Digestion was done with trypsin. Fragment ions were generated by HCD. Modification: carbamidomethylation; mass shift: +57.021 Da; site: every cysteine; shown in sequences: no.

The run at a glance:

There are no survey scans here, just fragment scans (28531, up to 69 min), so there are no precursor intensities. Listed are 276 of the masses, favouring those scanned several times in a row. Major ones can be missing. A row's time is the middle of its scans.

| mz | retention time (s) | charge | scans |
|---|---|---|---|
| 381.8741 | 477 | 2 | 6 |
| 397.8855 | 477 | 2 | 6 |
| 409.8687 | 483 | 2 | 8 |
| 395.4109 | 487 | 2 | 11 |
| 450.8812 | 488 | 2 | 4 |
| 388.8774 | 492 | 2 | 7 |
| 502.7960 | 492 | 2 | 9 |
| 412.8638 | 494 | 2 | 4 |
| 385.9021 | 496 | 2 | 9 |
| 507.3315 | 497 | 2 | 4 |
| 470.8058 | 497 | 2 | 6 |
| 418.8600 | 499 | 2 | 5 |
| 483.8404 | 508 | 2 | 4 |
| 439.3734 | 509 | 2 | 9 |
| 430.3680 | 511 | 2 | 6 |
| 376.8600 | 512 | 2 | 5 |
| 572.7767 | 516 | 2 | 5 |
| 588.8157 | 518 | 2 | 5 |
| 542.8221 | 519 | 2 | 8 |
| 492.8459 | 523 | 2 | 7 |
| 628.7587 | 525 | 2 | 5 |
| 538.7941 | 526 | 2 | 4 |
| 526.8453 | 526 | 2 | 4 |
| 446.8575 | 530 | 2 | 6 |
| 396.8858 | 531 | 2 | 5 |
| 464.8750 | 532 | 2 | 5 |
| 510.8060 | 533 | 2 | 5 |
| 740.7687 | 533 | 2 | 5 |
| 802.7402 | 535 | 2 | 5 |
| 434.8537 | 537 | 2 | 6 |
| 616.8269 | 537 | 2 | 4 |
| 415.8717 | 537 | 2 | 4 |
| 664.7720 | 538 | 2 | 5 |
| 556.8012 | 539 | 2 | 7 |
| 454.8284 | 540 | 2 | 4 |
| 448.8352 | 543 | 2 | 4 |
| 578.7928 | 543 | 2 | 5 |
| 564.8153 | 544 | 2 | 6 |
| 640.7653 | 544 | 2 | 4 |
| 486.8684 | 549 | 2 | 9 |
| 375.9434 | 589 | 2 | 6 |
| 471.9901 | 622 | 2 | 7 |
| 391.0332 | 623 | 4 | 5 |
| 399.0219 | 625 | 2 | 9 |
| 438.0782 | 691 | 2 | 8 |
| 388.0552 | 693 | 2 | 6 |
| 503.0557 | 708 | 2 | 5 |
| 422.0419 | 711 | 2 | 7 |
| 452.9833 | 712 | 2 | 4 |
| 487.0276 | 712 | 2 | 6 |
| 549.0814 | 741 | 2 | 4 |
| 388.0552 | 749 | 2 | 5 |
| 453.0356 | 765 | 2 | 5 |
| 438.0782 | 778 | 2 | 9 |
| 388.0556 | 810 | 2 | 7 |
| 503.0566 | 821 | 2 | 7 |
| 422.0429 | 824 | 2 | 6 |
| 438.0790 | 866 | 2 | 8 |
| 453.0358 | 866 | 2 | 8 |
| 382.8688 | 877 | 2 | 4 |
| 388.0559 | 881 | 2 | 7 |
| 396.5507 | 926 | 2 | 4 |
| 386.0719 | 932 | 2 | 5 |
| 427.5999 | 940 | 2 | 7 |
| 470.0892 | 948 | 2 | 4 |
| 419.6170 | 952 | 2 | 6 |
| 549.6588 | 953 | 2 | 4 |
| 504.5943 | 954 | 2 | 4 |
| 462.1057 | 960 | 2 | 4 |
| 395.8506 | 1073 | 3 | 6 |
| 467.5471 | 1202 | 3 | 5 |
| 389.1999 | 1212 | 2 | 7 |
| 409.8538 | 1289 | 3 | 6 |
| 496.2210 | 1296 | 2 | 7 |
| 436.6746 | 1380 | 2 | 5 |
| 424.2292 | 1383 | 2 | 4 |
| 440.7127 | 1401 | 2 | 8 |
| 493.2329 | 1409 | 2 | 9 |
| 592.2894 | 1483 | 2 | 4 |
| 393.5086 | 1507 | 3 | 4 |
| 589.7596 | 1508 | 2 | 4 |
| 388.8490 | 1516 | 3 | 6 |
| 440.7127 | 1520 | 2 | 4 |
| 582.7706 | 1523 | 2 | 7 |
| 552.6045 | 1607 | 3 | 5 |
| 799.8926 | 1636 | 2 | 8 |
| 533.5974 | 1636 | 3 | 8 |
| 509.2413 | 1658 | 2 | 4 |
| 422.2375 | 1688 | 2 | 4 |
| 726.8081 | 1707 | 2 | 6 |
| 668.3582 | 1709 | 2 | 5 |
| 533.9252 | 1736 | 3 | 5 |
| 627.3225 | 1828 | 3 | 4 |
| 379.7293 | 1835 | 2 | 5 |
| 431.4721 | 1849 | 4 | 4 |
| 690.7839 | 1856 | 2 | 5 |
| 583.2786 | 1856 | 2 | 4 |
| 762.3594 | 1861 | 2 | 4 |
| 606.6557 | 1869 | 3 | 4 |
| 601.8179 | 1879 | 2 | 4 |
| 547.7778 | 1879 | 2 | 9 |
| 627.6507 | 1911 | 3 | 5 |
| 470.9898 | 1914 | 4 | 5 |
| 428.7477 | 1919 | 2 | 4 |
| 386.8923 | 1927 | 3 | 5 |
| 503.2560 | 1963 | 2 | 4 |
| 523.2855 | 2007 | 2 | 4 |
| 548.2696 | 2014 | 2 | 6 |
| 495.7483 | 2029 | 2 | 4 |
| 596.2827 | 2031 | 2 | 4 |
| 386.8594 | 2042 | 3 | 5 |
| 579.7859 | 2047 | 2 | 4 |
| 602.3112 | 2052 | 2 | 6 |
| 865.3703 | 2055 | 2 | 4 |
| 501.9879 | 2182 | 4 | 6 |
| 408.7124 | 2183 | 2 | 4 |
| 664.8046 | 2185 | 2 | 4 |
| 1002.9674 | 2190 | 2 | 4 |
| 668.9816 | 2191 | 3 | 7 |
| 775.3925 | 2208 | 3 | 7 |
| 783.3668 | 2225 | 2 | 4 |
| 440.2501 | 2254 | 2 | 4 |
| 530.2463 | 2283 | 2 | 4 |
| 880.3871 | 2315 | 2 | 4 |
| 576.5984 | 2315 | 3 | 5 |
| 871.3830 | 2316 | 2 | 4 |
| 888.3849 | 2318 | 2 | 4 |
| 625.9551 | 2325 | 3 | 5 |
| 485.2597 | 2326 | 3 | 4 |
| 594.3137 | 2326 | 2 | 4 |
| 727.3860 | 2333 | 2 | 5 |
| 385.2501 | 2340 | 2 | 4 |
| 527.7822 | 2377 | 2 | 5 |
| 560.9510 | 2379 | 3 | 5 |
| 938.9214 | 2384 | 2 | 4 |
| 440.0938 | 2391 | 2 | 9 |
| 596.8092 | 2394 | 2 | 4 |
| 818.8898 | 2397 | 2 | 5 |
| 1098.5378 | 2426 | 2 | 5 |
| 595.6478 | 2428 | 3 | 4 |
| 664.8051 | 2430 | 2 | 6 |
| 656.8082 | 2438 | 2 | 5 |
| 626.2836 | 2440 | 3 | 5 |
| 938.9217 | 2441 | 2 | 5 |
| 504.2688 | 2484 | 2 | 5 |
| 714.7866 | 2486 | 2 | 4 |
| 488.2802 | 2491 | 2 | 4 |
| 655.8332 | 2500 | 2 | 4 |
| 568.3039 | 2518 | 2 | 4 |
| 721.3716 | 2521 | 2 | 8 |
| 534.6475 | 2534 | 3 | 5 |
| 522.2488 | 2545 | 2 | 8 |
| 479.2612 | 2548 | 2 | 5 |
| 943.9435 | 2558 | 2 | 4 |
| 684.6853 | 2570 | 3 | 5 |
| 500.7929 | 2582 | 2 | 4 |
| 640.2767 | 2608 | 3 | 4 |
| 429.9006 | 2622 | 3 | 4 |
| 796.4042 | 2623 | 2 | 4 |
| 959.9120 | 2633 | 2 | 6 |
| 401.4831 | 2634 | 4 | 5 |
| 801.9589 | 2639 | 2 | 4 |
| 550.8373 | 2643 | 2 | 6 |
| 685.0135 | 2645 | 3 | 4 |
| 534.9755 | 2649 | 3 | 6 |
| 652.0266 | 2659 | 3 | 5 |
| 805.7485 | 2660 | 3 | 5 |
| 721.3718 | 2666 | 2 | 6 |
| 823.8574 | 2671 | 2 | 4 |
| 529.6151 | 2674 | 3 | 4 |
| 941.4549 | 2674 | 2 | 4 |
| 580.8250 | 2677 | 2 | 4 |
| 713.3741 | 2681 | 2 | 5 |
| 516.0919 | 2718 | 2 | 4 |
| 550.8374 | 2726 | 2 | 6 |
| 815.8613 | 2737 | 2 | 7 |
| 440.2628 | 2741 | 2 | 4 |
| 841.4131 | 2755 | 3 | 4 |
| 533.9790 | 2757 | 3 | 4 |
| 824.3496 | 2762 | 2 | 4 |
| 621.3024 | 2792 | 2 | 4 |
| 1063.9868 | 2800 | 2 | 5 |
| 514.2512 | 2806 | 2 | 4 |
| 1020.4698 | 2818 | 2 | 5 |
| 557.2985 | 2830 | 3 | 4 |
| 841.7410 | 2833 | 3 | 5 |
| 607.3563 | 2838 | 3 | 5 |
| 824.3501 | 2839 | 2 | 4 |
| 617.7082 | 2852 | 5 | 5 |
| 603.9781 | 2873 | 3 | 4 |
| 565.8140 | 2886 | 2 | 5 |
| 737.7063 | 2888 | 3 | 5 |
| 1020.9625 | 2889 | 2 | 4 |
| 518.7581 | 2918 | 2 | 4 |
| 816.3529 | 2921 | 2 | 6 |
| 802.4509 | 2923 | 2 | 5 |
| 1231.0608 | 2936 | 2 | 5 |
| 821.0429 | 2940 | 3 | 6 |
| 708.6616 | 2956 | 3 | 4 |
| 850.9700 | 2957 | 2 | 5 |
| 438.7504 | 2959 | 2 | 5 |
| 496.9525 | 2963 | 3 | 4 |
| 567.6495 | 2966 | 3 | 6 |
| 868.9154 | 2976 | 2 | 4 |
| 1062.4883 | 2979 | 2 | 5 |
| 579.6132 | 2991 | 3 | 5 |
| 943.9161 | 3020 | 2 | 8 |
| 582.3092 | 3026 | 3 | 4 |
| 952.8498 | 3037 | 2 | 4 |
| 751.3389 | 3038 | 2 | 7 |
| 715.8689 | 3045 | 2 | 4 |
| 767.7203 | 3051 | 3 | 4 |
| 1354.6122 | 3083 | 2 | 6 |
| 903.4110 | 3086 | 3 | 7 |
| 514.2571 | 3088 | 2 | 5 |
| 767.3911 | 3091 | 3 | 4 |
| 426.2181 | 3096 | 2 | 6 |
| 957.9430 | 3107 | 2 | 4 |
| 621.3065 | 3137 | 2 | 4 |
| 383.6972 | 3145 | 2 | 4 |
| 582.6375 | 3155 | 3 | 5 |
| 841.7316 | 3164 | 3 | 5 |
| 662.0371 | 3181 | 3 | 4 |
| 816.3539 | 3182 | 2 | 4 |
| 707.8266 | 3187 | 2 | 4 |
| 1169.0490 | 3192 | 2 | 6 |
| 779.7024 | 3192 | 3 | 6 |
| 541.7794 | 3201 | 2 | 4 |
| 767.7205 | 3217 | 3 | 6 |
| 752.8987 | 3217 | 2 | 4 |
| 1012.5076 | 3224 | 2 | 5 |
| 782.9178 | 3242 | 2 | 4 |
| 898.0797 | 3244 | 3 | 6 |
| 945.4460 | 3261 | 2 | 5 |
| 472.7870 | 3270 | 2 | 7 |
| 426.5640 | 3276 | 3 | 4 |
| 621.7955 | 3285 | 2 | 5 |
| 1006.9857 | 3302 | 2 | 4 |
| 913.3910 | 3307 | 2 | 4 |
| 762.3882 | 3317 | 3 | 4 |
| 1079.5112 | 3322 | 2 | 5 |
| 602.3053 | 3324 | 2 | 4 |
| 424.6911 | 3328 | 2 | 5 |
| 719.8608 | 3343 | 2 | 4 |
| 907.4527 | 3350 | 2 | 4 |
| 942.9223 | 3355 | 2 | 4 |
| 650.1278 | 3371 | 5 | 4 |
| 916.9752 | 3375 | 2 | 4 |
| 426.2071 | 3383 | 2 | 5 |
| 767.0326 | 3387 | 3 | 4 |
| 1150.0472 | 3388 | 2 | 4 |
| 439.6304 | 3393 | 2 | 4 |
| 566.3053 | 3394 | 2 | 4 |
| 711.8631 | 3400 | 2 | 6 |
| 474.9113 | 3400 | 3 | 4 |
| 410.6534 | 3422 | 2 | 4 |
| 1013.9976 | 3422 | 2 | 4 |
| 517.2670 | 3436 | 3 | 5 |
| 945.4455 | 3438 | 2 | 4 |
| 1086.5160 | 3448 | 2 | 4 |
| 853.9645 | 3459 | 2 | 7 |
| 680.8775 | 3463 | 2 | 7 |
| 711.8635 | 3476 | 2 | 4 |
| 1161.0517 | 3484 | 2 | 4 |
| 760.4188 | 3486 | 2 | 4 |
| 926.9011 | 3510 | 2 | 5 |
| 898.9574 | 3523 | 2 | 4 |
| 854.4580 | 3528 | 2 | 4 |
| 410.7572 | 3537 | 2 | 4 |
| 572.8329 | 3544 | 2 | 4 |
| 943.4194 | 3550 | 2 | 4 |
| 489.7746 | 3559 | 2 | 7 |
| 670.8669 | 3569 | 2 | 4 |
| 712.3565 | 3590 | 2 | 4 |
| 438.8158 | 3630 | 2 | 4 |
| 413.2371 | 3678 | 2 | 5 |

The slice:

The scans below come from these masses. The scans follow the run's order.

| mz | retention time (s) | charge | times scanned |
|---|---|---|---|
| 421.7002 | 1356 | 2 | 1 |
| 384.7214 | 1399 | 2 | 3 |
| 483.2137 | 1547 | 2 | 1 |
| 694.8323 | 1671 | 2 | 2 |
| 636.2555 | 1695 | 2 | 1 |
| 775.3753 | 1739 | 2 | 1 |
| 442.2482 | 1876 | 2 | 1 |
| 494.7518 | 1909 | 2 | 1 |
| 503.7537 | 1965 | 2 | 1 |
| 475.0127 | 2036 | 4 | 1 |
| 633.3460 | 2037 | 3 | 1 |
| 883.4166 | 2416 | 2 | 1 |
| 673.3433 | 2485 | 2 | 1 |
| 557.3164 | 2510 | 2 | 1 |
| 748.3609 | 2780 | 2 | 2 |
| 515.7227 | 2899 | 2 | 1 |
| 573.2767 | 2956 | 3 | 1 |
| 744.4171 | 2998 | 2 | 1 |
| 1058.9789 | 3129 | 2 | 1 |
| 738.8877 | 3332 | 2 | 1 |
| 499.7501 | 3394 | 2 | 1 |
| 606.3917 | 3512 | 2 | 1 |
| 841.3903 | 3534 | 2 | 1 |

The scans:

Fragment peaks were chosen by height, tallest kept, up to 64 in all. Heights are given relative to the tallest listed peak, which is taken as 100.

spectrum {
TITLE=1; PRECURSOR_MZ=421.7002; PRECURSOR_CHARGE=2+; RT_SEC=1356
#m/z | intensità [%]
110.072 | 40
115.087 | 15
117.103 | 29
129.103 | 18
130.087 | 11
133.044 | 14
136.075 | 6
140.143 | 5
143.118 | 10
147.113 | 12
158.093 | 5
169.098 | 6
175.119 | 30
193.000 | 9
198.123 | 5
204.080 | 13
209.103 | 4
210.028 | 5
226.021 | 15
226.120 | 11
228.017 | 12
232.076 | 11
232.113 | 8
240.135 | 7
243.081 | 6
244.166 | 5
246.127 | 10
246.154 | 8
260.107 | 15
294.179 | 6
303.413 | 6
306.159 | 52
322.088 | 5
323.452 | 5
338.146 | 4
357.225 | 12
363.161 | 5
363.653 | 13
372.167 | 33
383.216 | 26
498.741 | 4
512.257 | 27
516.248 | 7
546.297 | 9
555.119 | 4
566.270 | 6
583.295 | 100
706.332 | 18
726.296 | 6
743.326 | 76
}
Assignment: VCAEHAR (confident)
Peaks accounted for: y5 583.295, y6 743.326, imm(H) 110.072, y6^2+ 372.167, y1 175.119, y4 512.257, y3 383.216, b2 260.107, imm(C(cam)) 133.044, y6-NH3^2+ 363.653, CA-CO internal 204.080, CA internal 232.076, a2 232.113, y2 246.154, y6-NH3 726.296, y5-NH3 566.270, y1-NH3 158.093, y6-H2O^2+ 363.161, HA internal 209.103, AEH internal 338.146

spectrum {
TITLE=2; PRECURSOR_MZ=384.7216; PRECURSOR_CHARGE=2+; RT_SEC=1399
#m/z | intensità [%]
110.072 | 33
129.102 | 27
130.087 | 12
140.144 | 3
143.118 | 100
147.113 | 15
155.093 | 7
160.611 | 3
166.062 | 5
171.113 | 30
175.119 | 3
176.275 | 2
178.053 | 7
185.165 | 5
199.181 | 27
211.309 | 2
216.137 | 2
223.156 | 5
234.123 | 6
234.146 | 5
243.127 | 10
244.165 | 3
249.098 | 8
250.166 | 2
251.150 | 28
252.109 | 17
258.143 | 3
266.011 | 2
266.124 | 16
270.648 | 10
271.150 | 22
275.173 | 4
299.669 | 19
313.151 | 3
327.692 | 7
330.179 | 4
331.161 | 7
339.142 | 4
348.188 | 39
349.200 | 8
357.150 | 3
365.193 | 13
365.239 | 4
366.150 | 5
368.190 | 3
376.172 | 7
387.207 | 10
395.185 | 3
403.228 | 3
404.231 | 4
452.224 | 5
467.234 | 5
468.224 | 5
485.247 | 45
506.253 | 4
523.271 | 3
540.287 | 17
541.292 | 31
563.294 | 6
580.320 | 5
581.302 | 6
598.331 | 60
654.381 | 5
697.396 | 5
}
Assignment: AVLHNSK (confident)
Peaks accounted for: a2 143.118, y5 598.331, y4 485.247, y3 348.188, imm(H) 110.072, b2 171.113, LH internal 251.150, y1-H2O 129.102, y5^2+ 299.669, HN internal 252.109, y1 147.113, LHN internal 365.193, y1-NH3 130.087, y4^2+ 243.127, y6^2+ 349.200, y3-NH3 331.161, y4-H2O^2+ 234.123, y5-NH3 581.302, y6 697.396, y5-H2O 580.320, LH-CO internal 223.156, LHNS internal 452.224, y2 234.146, y4-H2O 467.234, y4-NH3 468.224, y3-H2O 330.179, HNS internal 339.142, y2-H2O 216.137

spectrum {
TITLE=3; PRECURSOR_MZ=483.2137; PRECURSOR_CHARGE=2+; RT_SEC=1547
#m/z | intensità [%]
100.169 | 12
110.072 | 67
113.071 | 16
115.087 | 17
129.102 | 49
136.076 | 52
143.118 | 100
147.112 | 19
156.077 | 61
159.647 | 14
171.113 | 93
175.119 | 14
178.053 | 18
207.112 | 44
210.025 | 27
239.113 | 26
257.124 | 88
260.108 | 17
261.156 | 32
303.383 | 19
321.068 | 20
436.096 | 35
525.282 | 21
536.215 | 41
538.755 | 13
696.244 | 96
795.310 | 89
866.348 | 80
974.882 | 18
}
Assignment: VAVCCDNK (confident)
Peaks accounted for: a2 143.118, y5 696.244, b2 171.113, y6 795.310, y7 866.348, y1-H2O 129.102, y4 536.215, CCD internal 436.096, y2 261.156, CC internal 321.068, y1 147.112, VC internal 260.108

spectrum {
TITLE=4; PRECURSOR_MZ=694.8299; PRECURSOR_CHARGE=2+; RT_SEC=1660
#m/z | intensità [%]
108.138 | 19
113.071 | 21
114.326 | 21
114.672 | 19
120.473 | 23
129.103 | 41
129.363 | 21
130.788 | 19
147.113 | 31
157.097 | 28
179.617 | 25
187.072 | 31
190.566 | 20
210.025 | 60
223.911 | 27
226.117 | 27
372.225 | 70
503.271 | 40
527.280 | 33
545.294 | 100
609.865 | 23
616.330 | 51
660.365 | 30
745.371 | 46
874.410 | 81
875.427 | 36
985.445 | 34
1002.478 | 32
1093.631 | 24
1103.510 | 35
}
Assignment: VGETQEEAPATEK (confident)
Peaks accounted for: y5 545.294, y8 874.410, y6 616.330, y7 745.371, a2 129.103, y10 1103.510, y9-NH3 985.445, y5-H2O 527.280, y9 1002.478, GE internal 187.072, y1 147.113, b2 157.097

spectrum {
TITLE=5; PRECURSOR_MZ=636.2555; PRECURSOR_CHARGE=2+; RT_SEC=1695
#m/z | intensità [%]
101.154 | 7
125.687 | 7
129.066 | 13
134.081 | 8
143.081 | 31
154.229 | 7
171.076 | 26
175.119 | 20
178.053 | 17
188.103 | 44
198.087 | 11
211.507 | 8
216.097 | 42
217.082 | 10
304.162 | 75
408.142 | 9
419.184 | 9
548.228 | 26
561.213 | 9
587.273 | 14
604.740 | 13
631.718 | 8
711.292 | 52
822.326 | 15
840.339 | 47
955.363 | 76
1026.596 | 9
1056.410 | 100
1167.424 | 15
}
Assignment: NTTDEYEDER (confident)
Peaks accounted for: y8 1056.410, y7 955.363, y2 304.162, y5 711.292, y6 840.339, a2 188.103, b2 216.097, y4 548.228, y1 175.119, y6-H2O 822.326, b2-H2O 198.087, TD internal 217.082, y3 419.184, DEY internal 408.142, b5 561.213

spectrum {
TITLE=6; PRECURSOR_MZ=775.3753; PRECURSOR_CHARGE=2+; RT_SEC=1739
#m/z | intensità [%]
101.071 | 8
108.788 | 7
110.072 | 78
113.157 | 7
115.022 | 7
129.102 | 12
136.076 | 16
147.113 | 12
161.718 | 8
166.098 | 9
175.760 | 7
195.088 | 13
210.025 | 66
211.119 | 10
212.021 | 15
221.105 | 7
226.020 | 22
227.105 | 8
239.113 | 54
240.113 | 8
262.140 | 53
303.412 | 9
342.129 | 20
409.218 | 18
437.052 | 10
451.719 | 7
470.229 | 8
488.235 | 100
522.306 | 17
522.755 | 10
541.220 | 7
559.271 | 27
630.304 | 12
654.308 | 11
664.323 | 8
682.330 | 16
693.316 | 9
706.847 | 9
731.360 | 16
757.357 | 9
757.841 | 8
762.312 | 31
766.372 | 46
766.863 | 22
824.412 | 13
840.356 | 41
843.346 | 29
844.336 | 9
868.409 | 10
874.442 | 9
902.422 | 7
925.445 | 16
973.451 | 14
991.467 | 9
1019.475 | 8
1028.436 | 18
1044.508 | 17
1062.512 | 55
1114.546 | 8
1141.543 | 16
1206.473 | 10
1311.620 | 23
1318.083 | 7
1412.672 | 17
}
Assignment: HTGLLCHTAAPEDK (confident)
Peaks accounted for: y4 488.235, imm(H) 110.072, b10 1062.512, b2 239.113, y2 262.140, p-H2O^2+ 766.372, y5 559.271, y12 1311.620, p-NH3^2+ 766.863, PED internal 342.129, y9 1028.436, b4 409.218, y13 1412.672, b5 522.306, b10-H2O 1044.508, y7 731.360, b6 682.330, y10 1141.543, b9-H2O 973.451, y1-H2O 129.102, y6 630.304, y1 147.113, a2 211.119, y8 868.409, b10-H2O^2+ 522.755, b9 991.467, b13-H2O^2+ 693.316, y13^2+ 706.847, b6-H2O 664.323, y4-H2O 470.229, b2-H2O 221.105, b8-H2O 902.422, b8-H2O^2+ 451.719

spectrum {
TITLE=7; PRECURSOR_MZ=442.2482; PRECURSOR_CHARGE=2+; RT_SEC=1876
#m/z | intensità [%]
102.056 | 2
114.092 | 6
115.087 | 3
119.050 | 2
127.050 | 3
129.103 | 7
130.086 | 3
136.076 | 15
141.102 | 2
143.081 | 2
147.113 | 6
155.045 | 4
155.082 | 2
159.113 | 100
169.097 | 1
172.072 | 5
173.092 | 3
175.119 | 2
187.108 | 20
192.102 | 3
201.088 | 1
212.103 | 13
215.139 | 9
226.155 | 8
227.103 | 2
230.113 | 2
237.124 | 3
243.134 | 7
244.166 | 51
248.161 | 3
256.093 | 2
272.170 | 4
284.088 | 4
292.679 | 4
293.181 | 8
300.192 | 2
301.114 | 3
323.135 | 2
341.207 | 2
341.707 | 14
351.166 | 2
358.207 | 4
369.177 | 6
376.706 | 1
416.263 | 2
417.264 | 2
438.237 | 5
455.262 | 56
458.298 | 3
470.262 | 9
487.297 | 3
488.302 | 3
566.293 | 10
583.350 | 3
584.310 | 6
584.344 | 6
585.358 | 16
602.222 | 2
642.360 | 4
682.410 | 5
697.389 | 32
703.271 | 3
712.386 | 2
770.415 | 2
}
Assignment: SVLEPNPK (confident)
Peaks accounted for: a2 159.113, y4 455.262, y2 244.166, y6 697.389, b2 187.108, PN internal 212.103, y5-H2O 566.293, LE-CO internal 215.139, y2-H2O 226.155, LE internal 243.134, y1-H2O 129.103, y1 147.113, y5 584.310, y4-NH3 438.237, y3 358.207, y1-NH3 130.086, EP internal 227.103, b3 300.192, imm(E) 102.056, b2-H2O 169.097

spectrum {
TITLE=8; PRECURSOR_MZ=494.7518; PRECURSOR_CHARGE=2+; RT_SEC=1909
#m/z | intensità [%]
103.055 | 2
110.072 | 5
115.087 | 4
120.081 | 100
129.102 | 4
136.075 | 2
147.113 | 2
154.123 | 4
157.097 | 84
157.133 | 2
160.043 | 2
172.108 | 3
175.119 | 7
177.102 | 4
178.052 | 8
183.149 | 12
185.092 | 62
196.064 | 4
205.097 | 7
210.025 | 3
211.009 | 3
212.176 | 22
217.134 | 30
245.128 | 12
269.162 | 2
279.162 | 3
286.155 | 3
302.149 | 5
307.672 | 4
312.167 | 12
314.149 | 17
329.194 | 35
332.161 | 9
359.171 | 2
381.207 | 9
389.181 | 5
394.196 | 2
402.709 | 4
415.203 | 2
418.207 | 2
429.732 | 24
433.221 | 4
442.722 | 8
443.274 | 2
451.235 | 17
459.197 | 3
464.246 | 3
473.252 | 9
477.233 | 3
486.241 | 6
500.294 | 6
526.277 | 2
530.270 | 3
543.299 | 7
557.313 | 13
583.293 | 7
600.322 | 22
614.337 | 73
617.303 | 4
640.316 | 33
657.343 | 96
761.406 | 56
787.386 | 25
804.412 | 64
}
Assignment: SPFGGGR[Deamidated]PGR (fairly confident)
Peaks accounted for: imm(F) 120.081, y7 657.343, a2 157.097, y8 804.412, b2 185.092, y3 329.194, y7-NH3 640.316, PF-CO internal 217.134, y8-NH3 787.386, y6 600.322, y9^2+ 451.235, b3-H2O 314.149, PF internal 245.128, y3-NH3 312.167, b3 332.161, y9-NH3^2+ 442.722, y6-NH3 583.293, y1 175.119, FG internal 205.097, y5 543.299, p-NH3^2+ 486.241, PFG internal 302.149, b4 389.181, FG-CO internal 177.102, y8^2+ 402.709, y8-NH3^2+ 394.196, PFGG internal 359.171, y5-NH3 526.277

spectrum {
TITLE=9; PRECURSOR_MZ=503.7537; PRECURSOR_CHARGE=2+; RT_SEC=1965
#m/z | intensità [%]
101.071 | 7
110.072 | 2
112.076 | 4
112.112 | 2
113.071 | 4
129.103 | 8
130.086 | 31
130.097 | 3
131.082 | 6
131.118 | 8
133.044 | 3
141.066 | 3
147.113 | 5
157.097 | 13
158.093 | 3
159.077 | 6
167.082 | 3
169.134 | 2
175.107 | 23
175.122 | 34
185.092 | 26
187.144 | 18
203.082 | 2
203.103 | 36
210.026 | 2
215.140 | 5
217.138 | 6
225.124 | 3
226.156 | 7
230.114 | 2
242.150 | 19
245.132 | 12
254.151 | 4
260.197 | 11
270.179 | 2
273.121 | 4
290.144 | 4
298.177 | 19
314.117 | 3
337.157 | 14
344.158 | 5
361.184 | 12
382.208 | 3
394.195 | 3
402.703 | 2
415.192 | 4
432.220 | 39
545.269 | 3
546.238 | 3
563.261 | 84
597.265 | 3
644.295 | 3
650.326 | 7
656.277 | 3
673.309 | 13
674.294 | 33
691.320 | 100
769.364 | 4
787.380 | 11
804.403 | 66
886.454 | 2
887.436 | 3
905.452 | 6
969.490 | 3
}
Assignment: TTIQMAADR (confident)
Peaks accounted for: y6 691.320, y5 563.261, y7 804.403, y4 432.220, b2 203.103, y6-NH3 674.294, b2-H2O 185.092, a2 175.107, IQ internal 242.150, b3-H2O 298.177, TI-CO internal 187.144, y6-H2O^2+ 337.157, y6-H2O 673.309, y3 361.184, y7-NH3 787.380, imm(Q) 101.071, y8 905.452, y3-NH3 344.158, TI internal 215.140, y2-NH3 273.121, y2 290.144, y4-NH3 415.192, y1-NH3 158.093, y7-NH3^2+ 394.195, y5-NH3 546.238, y8-H2O 887.436, y7^2+ 402.703

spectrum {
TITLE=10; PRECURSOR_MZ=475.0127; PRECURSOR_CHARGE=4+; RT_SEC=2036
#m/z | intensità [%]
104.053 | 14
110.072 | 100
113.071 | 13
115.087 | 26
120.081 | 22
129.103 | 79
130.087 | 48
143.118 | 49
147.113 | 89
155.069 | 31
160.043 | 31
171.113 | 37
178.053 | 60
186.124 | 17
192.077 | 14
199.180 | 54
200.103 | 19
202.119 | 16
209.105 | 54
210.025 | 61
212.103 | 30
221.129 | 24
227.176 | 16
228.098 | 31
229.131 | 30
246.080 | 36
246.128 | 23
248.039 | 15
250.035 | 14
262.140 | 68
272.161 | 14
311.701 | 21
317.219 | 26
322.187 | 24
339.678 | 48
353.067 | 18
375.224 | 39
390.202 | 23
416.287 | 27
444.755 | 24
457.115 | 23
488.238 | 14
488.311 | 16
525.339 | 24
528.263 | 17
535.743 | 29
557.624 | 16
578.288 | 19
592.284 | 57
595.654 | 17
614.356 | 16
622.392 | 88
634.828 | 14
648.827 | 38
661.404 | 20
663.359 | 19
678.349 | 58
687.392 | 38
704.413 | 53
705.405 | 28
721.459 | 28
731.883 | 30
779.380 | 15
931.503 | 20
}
Assignment: ILAHHGLSHSDQLIIDK (confident)
Peaks accounted for: imm(H) 110.072, y1 147.113, y1-H2O 129.103, y2 262.140, a2 199.180, y1-NH3 130.087, y3 375.224, b12^2+ 648.827, y13^2+ 731.883, LAH internal 322.187, b11^3+ 390.202, y8 931.503, y12^2+ 663.359, y4 488.311, y15^3+ 557.624, b2 227.176

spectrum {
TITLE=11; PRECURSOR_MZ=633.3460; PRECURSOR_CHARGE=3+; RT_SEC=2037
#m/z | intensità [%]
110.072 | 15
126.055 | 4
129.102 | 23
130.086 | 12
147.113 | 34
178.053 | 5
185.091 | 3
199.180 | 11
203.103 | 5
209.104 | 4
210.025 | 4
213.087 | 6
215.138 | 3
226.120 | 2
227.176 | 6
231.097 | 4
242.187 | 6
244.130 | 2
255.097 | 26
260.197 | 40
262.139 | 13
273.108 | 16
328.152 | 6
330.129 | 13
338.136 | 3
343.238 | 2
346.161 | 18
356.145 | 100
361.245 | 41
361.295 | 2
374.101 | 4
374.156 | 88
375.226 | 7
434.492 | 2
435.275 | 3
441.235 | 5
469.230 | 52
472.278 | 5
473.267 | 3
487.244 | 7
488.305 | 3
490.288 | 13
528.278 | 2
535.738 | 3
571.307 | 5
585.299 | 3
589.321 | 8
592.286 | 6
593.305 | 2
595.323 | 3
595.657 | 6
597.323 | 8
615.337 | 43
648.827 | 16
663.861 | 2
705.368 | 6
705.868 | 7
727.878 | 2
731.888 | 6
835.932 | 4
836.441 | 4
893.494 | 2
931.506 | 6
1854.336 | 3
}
Assignment: ILAHHGLSHSDQLIIDK picked at isotope +1 (confident)
Peaks accounted for: y1 147.113, y1-H2O 129.102, b12^2+ 648.827, imm(H) 110.072, y2 262.139, y1-NH3 130.086, a2 199.180, b13^2+ isotope 705.868, y3 375.226, b2 227.176, y13^2+ 731.888, y16^3+ isotope 595.657, b13^2+ 705.368, y8 931.506, y15^2+ isotope 836.441, y15^2+ 835.932, y4 488.305, y16^3+ 595.323, b4 435.275, y2-H2O 244.130

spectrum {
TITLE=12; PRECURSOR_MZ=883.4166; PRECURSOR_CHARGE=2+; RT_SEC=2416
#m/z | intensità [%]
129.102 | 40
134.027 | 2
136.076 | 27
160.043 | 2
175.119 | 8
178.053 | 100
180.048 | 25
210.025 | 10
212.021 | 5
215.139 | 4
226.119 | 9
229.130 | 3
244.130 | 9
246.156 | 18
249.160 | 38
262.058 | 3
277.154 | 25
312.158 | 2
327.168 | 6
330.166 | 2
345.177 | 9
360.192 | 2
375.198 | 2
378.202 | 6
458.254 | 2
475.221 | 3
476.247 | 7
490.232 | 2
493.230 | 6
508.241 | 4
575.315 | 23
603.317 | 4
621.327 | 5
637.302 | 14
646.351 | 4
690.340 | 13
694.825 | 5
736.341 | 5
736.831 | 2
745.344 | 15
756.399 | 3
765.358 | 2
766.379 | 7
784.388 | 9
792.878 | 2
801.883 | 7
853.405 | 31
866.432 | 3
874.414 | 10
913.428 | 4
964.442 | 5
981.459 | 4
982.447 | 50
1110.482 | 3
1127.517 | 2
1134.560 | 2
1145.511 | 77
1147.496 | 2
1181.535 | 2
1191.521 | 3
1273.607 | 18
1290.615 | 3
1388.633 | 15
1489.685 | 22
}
Assignment: YLTDKYEYDVTEAR (confident)
Peaks accounted for: y9 1145.511, y8 982.447, a2 249.160, y7 853.405, imm(Y) 136.076, b2 277.154, y5 575.315, y12 1489.685, y10 1273.607, y2 246.156, y12^2+ 745.344, y11 1388.633, y10^2+ 637.302, y6 690.340, p-H2O^2+ 874.414, DK internal 244.130, TDK internal 345.177, b6 784.388, y1 175.119, y4 476.247, b6-H2O 766.379, y13^2+ 801.883, b3 378.202, TDK-H2O internal 327.168, b4 493.230, b5 621.327, y11^2+ 694.825, y8-H2O 964.442, y12-H2O^2+ 736.341, TDKY internal 508.241, b7 913.428, LT internal 215.139, b5-H2O 603.317, b9 1191.521, b4-H2O 475.221, y2-NH3 229.130, y3 375.198, LTD internal 330.166, y12-NH3^2+ 736.831, LTD-H2O internal 312.158, y13-H2O^2+ 792.878, b3-H2O 360.192

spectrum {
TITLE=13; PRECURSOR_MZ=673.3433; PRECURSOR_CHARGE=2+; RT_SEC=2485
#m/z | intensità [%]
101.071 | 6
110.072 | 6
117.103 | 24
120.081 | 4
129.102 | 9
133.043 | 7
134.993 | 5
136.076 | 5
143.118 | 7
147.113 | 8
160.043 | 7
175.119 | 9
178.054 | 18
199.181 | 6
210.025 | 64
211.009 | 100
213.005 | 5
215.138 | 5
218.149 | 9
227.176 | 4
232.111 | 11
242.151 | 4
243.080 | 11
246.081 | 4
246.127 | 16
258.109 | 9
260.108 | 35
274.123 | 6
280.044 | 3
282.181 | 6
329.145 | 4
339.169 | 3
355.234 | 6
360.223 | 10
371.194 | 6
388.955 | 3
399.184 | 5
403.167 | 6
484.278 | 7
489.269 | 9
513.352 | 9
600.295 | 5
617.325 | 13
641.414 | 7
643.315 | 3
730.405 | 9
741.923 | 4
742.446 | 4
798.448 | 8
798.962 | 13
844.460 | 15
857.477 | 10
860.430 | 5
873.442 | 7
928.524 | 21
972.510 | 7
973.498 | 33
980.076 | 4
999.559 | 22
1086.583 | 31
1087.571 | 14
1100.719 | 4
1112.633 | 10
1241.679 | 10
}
Assignment: VCLENLQEAAAK (confident)
Peaks accounted for: b2 260.108, y9 973.498, y10 1086.583, y8 844.460, y6 617.325, a2 232.111, y4 360.223, y5 489.269, y7 730.405, y1-H2O 129.102, y2 218.149, y1 147.113, imm(C(cam)) 133.043, imm(Q) 101.071, LQE internal 371.194, CLE internal 403.167, y6-NH3 600.295, QEA internal 329.145

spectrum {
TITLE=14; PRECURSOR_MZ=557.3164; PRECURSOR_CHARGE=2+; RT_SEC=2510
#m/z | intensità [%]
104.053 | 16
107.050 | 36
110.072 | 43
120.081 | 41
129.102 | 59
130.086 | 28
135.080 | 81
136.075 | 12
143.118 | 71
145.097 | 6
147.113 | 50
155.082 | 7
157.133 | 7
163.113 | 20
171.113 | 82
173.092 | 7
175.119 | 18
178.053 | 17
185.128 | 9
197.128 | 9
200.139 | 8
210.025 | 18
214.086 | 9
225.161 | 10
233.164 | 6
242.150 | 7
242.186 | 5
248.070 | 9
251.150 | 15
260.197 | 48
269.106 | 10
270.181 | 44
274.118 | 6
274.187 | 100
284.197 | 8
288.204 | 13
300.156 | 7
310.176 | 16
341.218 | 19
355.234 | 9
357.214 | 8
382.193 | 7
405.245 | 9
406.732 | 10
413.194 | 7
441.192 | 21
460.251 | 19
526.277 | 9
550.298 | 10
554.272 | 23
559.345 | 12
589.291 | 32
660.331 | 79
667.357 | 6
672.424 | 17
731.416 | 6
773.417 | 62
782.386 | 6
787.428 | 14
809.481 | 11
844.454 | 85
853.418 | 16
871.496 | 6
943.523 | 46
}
Assignment: AVVALAEADVR (confident)
Peaks accounted for: y2 274.187, y8 844.454, b2 171.113, y6 660.331, a2 143.118, y7 773.417, y9 943.523, b3 270.181, y5 589.291, y4 460.251, b4 341.218, y1 175.119, AL internal 185.128, VALA internal 355.234, VAL internal 284.197, AL-CO internal 157.133, a3 242.186

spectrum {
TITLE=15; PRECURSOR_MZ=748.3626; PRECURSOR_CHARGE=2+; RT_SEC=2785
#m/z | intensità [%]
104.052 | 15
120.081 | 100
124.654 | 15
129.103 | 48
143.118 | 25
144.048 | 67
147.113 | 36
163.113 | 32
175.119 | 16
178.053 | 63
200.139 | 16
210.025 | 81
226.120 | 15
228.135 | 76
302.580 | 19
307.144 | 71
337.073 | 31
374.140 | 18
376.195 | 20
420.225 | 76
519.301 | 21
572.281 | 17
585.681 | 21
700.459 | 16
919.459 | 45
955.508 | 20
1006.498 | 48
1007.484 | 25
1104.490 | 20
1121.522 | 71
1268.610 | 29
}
Assignment: GGLFDSGNQTVLCK (confident)
Peaks accounted for: imm(F) 120.081, y3 420.225, b3 228.135, y10 1121.522, y2 307.144, y1-H2O 129.103, y9 1006.498, y8 919.459, y1 147.113, y11 1268.610, y4 519.301, y10-NH3 1104.490, a3 200.139

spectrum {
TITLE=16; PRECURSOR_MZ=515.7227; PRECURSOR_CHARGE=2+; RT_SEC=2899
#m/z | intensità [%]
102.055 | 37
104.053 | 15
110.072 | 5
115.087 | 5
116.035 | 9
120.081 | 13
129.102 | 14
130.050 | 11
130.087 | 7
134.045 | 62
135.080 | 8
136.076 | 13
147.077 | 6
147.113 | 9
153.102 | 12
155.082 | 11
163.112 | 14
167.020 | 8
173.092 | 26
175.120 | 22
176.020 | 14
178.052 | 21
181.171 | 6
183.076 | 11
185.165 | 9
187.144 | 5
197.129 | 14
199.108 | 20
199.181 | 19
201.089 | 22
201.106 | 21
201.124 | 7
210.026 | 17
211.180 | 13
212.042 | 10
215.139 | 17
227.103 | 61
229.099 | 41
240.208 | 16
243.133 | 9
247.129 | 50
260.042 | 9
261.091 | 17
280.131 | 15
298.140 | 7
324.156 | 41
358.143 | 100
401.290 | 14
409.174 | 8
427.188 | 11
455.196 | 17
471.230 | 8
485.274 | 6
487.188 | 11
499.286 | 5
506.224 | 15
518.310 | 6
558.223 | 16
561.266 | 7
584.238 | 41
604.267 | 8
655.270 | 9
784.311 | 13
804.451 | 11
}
Assignment: EAPEPMELD (confident)
Peaks accounted for: EPM internal 358.143, y1 134.045, y2 247.129, PEP internal 324.156, PEPME internal 584.238, a1 102.055, a2 173.092, b2 201.089, PEPM internal 455.196, b3-H2O 280.131, b5-H2O 506.224, imm(M) 104.053, b7 784.311, EPME internal 487.188, b4 427.188, b2-H2O 183.076, y1-H2O 116.035, b6 655.270, PMEL internal 471.230, b4-H2O 409.174, y5 604.267, b3 298.140

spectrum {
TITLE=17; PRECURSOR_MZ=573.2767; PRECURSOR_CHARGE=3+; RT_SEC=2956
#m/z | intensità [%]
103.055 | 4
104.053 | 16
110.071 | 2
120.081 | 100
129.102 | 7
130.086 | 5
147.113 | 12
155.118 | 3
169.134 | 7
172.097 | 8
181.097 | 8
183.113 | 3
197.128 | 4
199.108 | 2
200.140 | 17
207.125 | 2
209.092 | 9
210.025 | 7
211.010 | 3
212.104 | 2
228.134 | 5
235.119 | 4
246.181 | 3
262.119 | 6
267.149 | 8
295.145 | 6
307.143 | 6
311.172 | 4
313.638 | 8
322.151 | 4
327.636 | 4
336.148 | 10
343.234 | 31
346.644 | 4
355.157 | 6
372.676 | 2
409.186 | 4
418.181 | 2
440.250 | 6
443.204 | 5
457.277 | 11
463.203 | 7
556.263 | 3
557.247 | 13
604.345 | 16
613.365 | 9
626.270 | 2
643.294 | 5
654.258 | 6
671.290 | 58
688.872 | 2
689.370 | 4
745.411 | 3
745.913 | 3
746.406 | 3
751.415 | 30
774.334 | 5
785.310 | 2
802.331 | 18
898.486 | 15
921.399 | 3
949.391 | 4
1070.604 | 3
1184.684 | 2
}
Assignment: EPPHNNMFFFNPVK (confident)
Peaks accounted for: imm(F) 120.081, b6-H2O 671.290, y3 343.234, y6 751.415, b7-H2O 802.331, y5 604.345, imm(M) 104.053, y7 898.486, b5-H2O 557.247, y1 147.113, y4 457.277, b6-H2O^2+ 336.148, b2-H2O 209.092, FF-CO internal 267.149, PV-CO internal 169.134, PHNN internal 463.203, y1-H2O 129.102, y4-NH3 440.250, FF internal 295.145, FN internal 262.119, b4-H2O 443.204, y1-NH3 130.086, b8-H2O 949.391, PV internal 197.128, PH internal 235.119, FFN internal 409.186, NPV internal 311.172, y2 246.181, imm(H) 110.071, a2 199.108, PH-CO internal 207.125, NP internal 212.104

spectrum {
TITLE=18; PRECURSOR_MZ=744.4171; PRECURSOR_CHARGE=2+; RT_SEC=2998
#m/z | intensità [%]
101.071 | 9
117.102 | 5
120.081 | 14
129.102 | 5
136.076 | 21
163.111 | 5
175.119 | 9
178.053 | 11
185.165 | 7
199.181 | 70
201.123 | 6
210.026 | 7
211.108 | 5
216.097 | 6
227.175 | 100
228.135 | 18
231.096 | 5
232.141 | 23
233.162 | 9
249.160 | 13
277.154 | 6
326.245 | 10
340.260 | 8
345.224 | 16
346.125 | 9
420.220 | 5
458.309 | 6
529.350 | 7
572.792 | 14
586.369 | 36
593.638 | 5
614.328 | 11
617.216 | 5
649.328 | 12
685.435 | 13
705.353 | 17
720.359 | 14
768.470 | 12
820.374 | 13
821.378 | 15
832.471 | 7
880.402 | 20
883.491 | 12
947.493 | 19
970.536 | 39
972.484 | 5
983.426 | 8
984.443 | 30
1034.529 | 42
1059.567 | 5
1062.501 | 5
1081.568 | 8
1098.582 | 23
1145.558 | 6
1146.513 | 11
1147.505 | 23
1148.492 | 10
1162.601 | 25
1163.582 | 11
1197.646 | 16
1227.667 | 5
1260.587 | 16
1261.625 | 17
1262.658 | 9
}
Assignment: LLVQSDM[Oxidation]VGAIIGR (confident)
Peaks accounted for: b2 227.175, a2 199.181, y10 1034.529, y10-CH4SO 970.536, y6 586.369, y11 1162.601, y2 232.141, y9 947.493, VQ internal 228.135, y3 345.224, y11-H2O^2+ 572.792, y7 685.435, y8-CH4SO 768.470, b3 326.245, y1 175.119, imm(Q) 101.071, y5 529.350, y8 832.471, y4 458.309, y11-NH3 1145.558, QS internal 216.097

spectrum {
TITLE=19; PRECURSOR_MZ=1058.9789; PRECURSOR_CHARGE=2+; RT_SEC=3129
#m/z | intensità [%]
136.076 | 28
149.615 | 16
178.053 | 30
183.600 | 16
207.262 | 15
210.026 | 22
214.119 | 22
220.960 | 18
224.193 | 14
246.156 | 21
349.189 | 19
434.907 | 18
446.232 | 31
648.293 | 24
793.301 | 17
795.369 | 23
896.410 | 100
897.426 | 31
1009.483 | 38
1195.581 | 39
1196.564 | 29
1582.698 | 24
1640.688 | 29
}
Assignment: VGGYTGGSNEWITFSDAEAR (fairly confident)
Peaks accounted for: y8 896.410, y10 1195.581, y9 1009.483, y4 446.232, imm(Y) 136.076, y14 1582.698, y6 648.293, y7 795.369, b3 214.119, y2 246.156

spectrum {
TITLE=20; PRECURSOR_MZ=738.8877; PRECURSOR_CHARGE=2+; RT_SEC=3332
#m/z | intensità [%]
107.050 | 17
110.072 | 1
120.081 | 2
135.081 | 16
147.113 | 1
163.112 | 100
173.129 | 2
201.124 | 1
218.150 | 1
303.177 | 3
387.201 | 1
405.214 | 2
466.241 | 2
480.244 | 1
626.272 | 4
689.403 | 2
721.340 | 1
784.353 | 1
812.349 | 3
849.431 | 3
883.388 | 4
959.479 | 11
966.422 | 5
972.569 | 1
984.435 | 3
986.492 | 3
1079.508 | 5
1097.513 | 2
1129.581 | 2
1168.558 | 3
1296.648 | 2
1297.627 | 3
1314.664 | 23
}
Assignment: SIFGLPTTELDQR (fairly confident)
Peaks accounted for: y8 959.479, y2 303.177, a2 173.129, b4 405.214, y10 1129.581, imm(F) 120.081, b2 201.124, b4-H2O 387.201, y8^2+ 480.244

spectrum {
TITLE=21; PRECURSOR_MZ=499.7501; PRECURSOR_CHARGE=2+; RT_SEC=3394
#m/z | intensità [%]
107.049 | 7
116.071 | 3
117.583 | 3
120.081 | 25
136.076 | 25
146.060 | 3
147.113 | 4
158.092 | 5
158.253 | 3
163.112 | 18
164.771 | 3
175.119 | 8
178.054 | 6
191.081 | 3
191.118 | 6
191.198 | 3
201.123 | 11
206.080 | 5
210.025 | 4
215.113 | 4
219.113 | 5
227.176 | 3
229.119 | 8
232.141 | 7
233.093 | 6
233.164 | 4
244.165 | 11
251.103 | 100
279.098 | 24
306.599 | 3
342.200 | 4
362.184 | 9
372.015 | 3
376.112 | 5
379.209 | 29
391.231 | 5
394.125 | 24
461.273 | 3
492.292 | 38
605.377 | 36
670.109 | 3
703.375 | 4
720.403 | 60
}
Assignment: DYDLLFGR (confident)
Peaks accounted for: a2 251.103, y6 720.403, y4 492.292, y5 605.377, y3 379.209, imm(Y) 136.076, imm(F) 120.081, b3 394.125, b2 279.098, DL-CO internal 201.123, y3-NH3 362.184, y1 175.119, DL internal 229.119, y2 232.141, y1-NH3 158.092, b3-H2O 376.112, y2-NH3 215.113, y6-NH3 703.375, DLL internal 342.200, LL internal 227.176

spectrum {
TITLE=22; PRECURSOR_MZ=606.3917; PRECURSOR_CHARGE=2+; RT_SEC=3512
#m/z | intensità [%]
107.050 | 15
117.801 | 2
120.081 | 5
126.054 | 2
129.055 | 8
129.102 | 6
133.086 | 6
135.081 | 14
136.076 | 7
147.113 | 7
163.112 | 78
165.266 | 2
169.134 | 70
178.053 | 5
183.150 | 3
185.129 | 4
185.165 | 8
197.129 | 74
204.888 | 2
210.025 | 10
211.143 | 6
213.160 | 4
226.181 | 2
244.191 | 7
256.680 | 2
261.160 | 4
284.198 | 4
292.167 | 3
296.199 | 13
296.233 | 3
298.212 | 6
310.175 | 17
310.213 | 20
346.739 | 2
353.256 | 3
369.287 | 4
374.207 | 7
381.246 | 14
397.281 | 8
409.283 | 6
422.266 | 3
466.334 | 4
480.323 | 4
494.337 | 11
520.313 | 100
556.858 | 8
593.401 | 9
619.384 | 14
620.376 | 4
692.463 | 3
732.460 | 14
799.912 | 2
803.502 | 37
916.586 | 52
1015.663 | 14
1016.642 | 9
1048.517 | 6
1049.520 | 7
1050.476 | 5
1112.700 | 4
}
Assignment: VPVLALVPLYK (confident)
Peaks accounted for: y4 520.313, b2 197.129, a2 169.134, y8 916.586, y7 803.502, PVL internal 310.213, y2 310.175, y9 1015.663, y6 732.460, y5 619.384, b3 296.199, PVLAL internal 494.337, b6 593.401, y10^2+ 556.858, VL-CO internal 185.165, VLAL internal 397.281, PLY internal 374.207, imm(Y) 136.076, y1 147.113, y1-H2O 129.102, PL internal 211.143, LAL internal 298.212, b4 409.283, VLA internal 284.198, LA internal 185.129, VL internal 213.160, b5 480.323, y10 1112.700, b7 692.463, PL-CO internal 183.150, y2-H2O 292.167

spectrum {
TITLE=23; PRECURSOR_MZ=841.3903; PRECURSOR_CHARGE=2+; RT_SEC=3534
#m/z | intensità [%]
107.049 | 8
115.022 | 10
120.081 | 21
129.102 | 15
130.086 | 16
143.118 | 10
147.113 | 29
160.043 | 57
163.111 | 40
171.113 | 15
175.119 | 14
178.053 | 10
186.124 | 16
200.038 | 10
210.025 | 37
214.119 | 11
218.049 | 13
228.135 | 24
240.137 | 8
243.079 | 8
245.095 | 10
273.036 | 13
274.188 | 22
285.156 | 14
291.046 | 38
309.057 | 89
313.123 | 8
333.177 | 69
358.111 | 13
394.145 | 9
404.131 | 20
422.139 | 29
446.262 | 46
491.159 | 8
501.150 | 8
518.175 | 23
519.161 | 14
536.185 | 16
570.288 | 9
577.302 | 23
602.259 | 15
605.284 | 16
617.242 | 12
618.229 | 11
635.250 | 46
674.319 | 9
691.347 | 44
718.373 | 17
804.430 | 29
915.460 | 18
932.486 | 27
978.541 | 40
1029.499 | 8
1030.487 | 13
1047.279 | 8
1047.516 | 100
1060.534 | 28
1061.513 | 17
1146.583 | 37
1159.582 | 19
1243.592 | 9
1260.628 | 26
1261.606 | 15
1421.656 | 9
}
Assignment: EMDFVDNLITDDVR (fairly confident)
Peaks accounted for: y9 1060.534, y2 274.188, imm(F) 120.081, y10 1159.582, y6 718.373, y5 605.284, y1 175.119, b3-H2O 358.111, b2-H2O 243.079

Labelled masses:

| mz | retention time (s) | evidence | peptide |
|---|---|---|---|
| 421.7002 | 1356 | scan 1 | VCAEHAR |
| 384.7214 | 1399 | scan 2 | AVLHNSK |
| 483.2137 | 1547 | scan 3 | VAVCCDNK |
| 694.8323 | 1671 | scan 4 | VGETQEEAPATEK |
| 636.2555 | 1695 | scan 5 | NTTDEYEDER |
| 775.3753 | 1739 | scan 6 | HTGLLCHTAAPEDK |
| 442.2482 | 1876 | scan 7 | SVLEPNPK |
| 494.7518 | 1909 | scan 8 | SPFGGGR[Deamidated]PGR |
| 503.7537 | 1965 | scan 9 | TTIQMAADR |
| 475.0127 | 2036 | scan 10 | ILAHHGLSHSDQLIIDK |
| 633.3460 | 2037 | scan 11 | ILAHHGLSHSDQLIIDK picked at isotope +1 |
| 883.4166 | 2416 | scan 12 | YLTDKYEYDVTEAR |
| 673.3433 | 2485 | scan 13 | VCLENLQEAAAK |
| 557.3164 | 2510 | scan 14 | AVVALAEADVR |
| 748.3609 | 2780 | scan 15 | GGLFDSGNQTVLCK |
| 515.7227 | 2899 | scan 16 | EAPEPMELD |
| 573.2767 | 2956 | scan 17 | EPPHNNMFFFNPVK |
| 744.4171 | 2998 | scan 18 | LLVQSDM[Oxidation]VGAIIGR |
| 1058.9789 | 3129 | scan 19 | VGGYTGGSNEWITFSDAEAR |
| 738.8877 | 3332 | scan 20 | SIFGLPTTELDQR |
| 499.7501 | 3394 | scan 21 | DYDLLFGR |
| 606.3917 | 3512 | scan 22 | VPVLALVPLYK |
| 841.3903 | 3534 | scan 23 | EMDFVDNLITDDVR |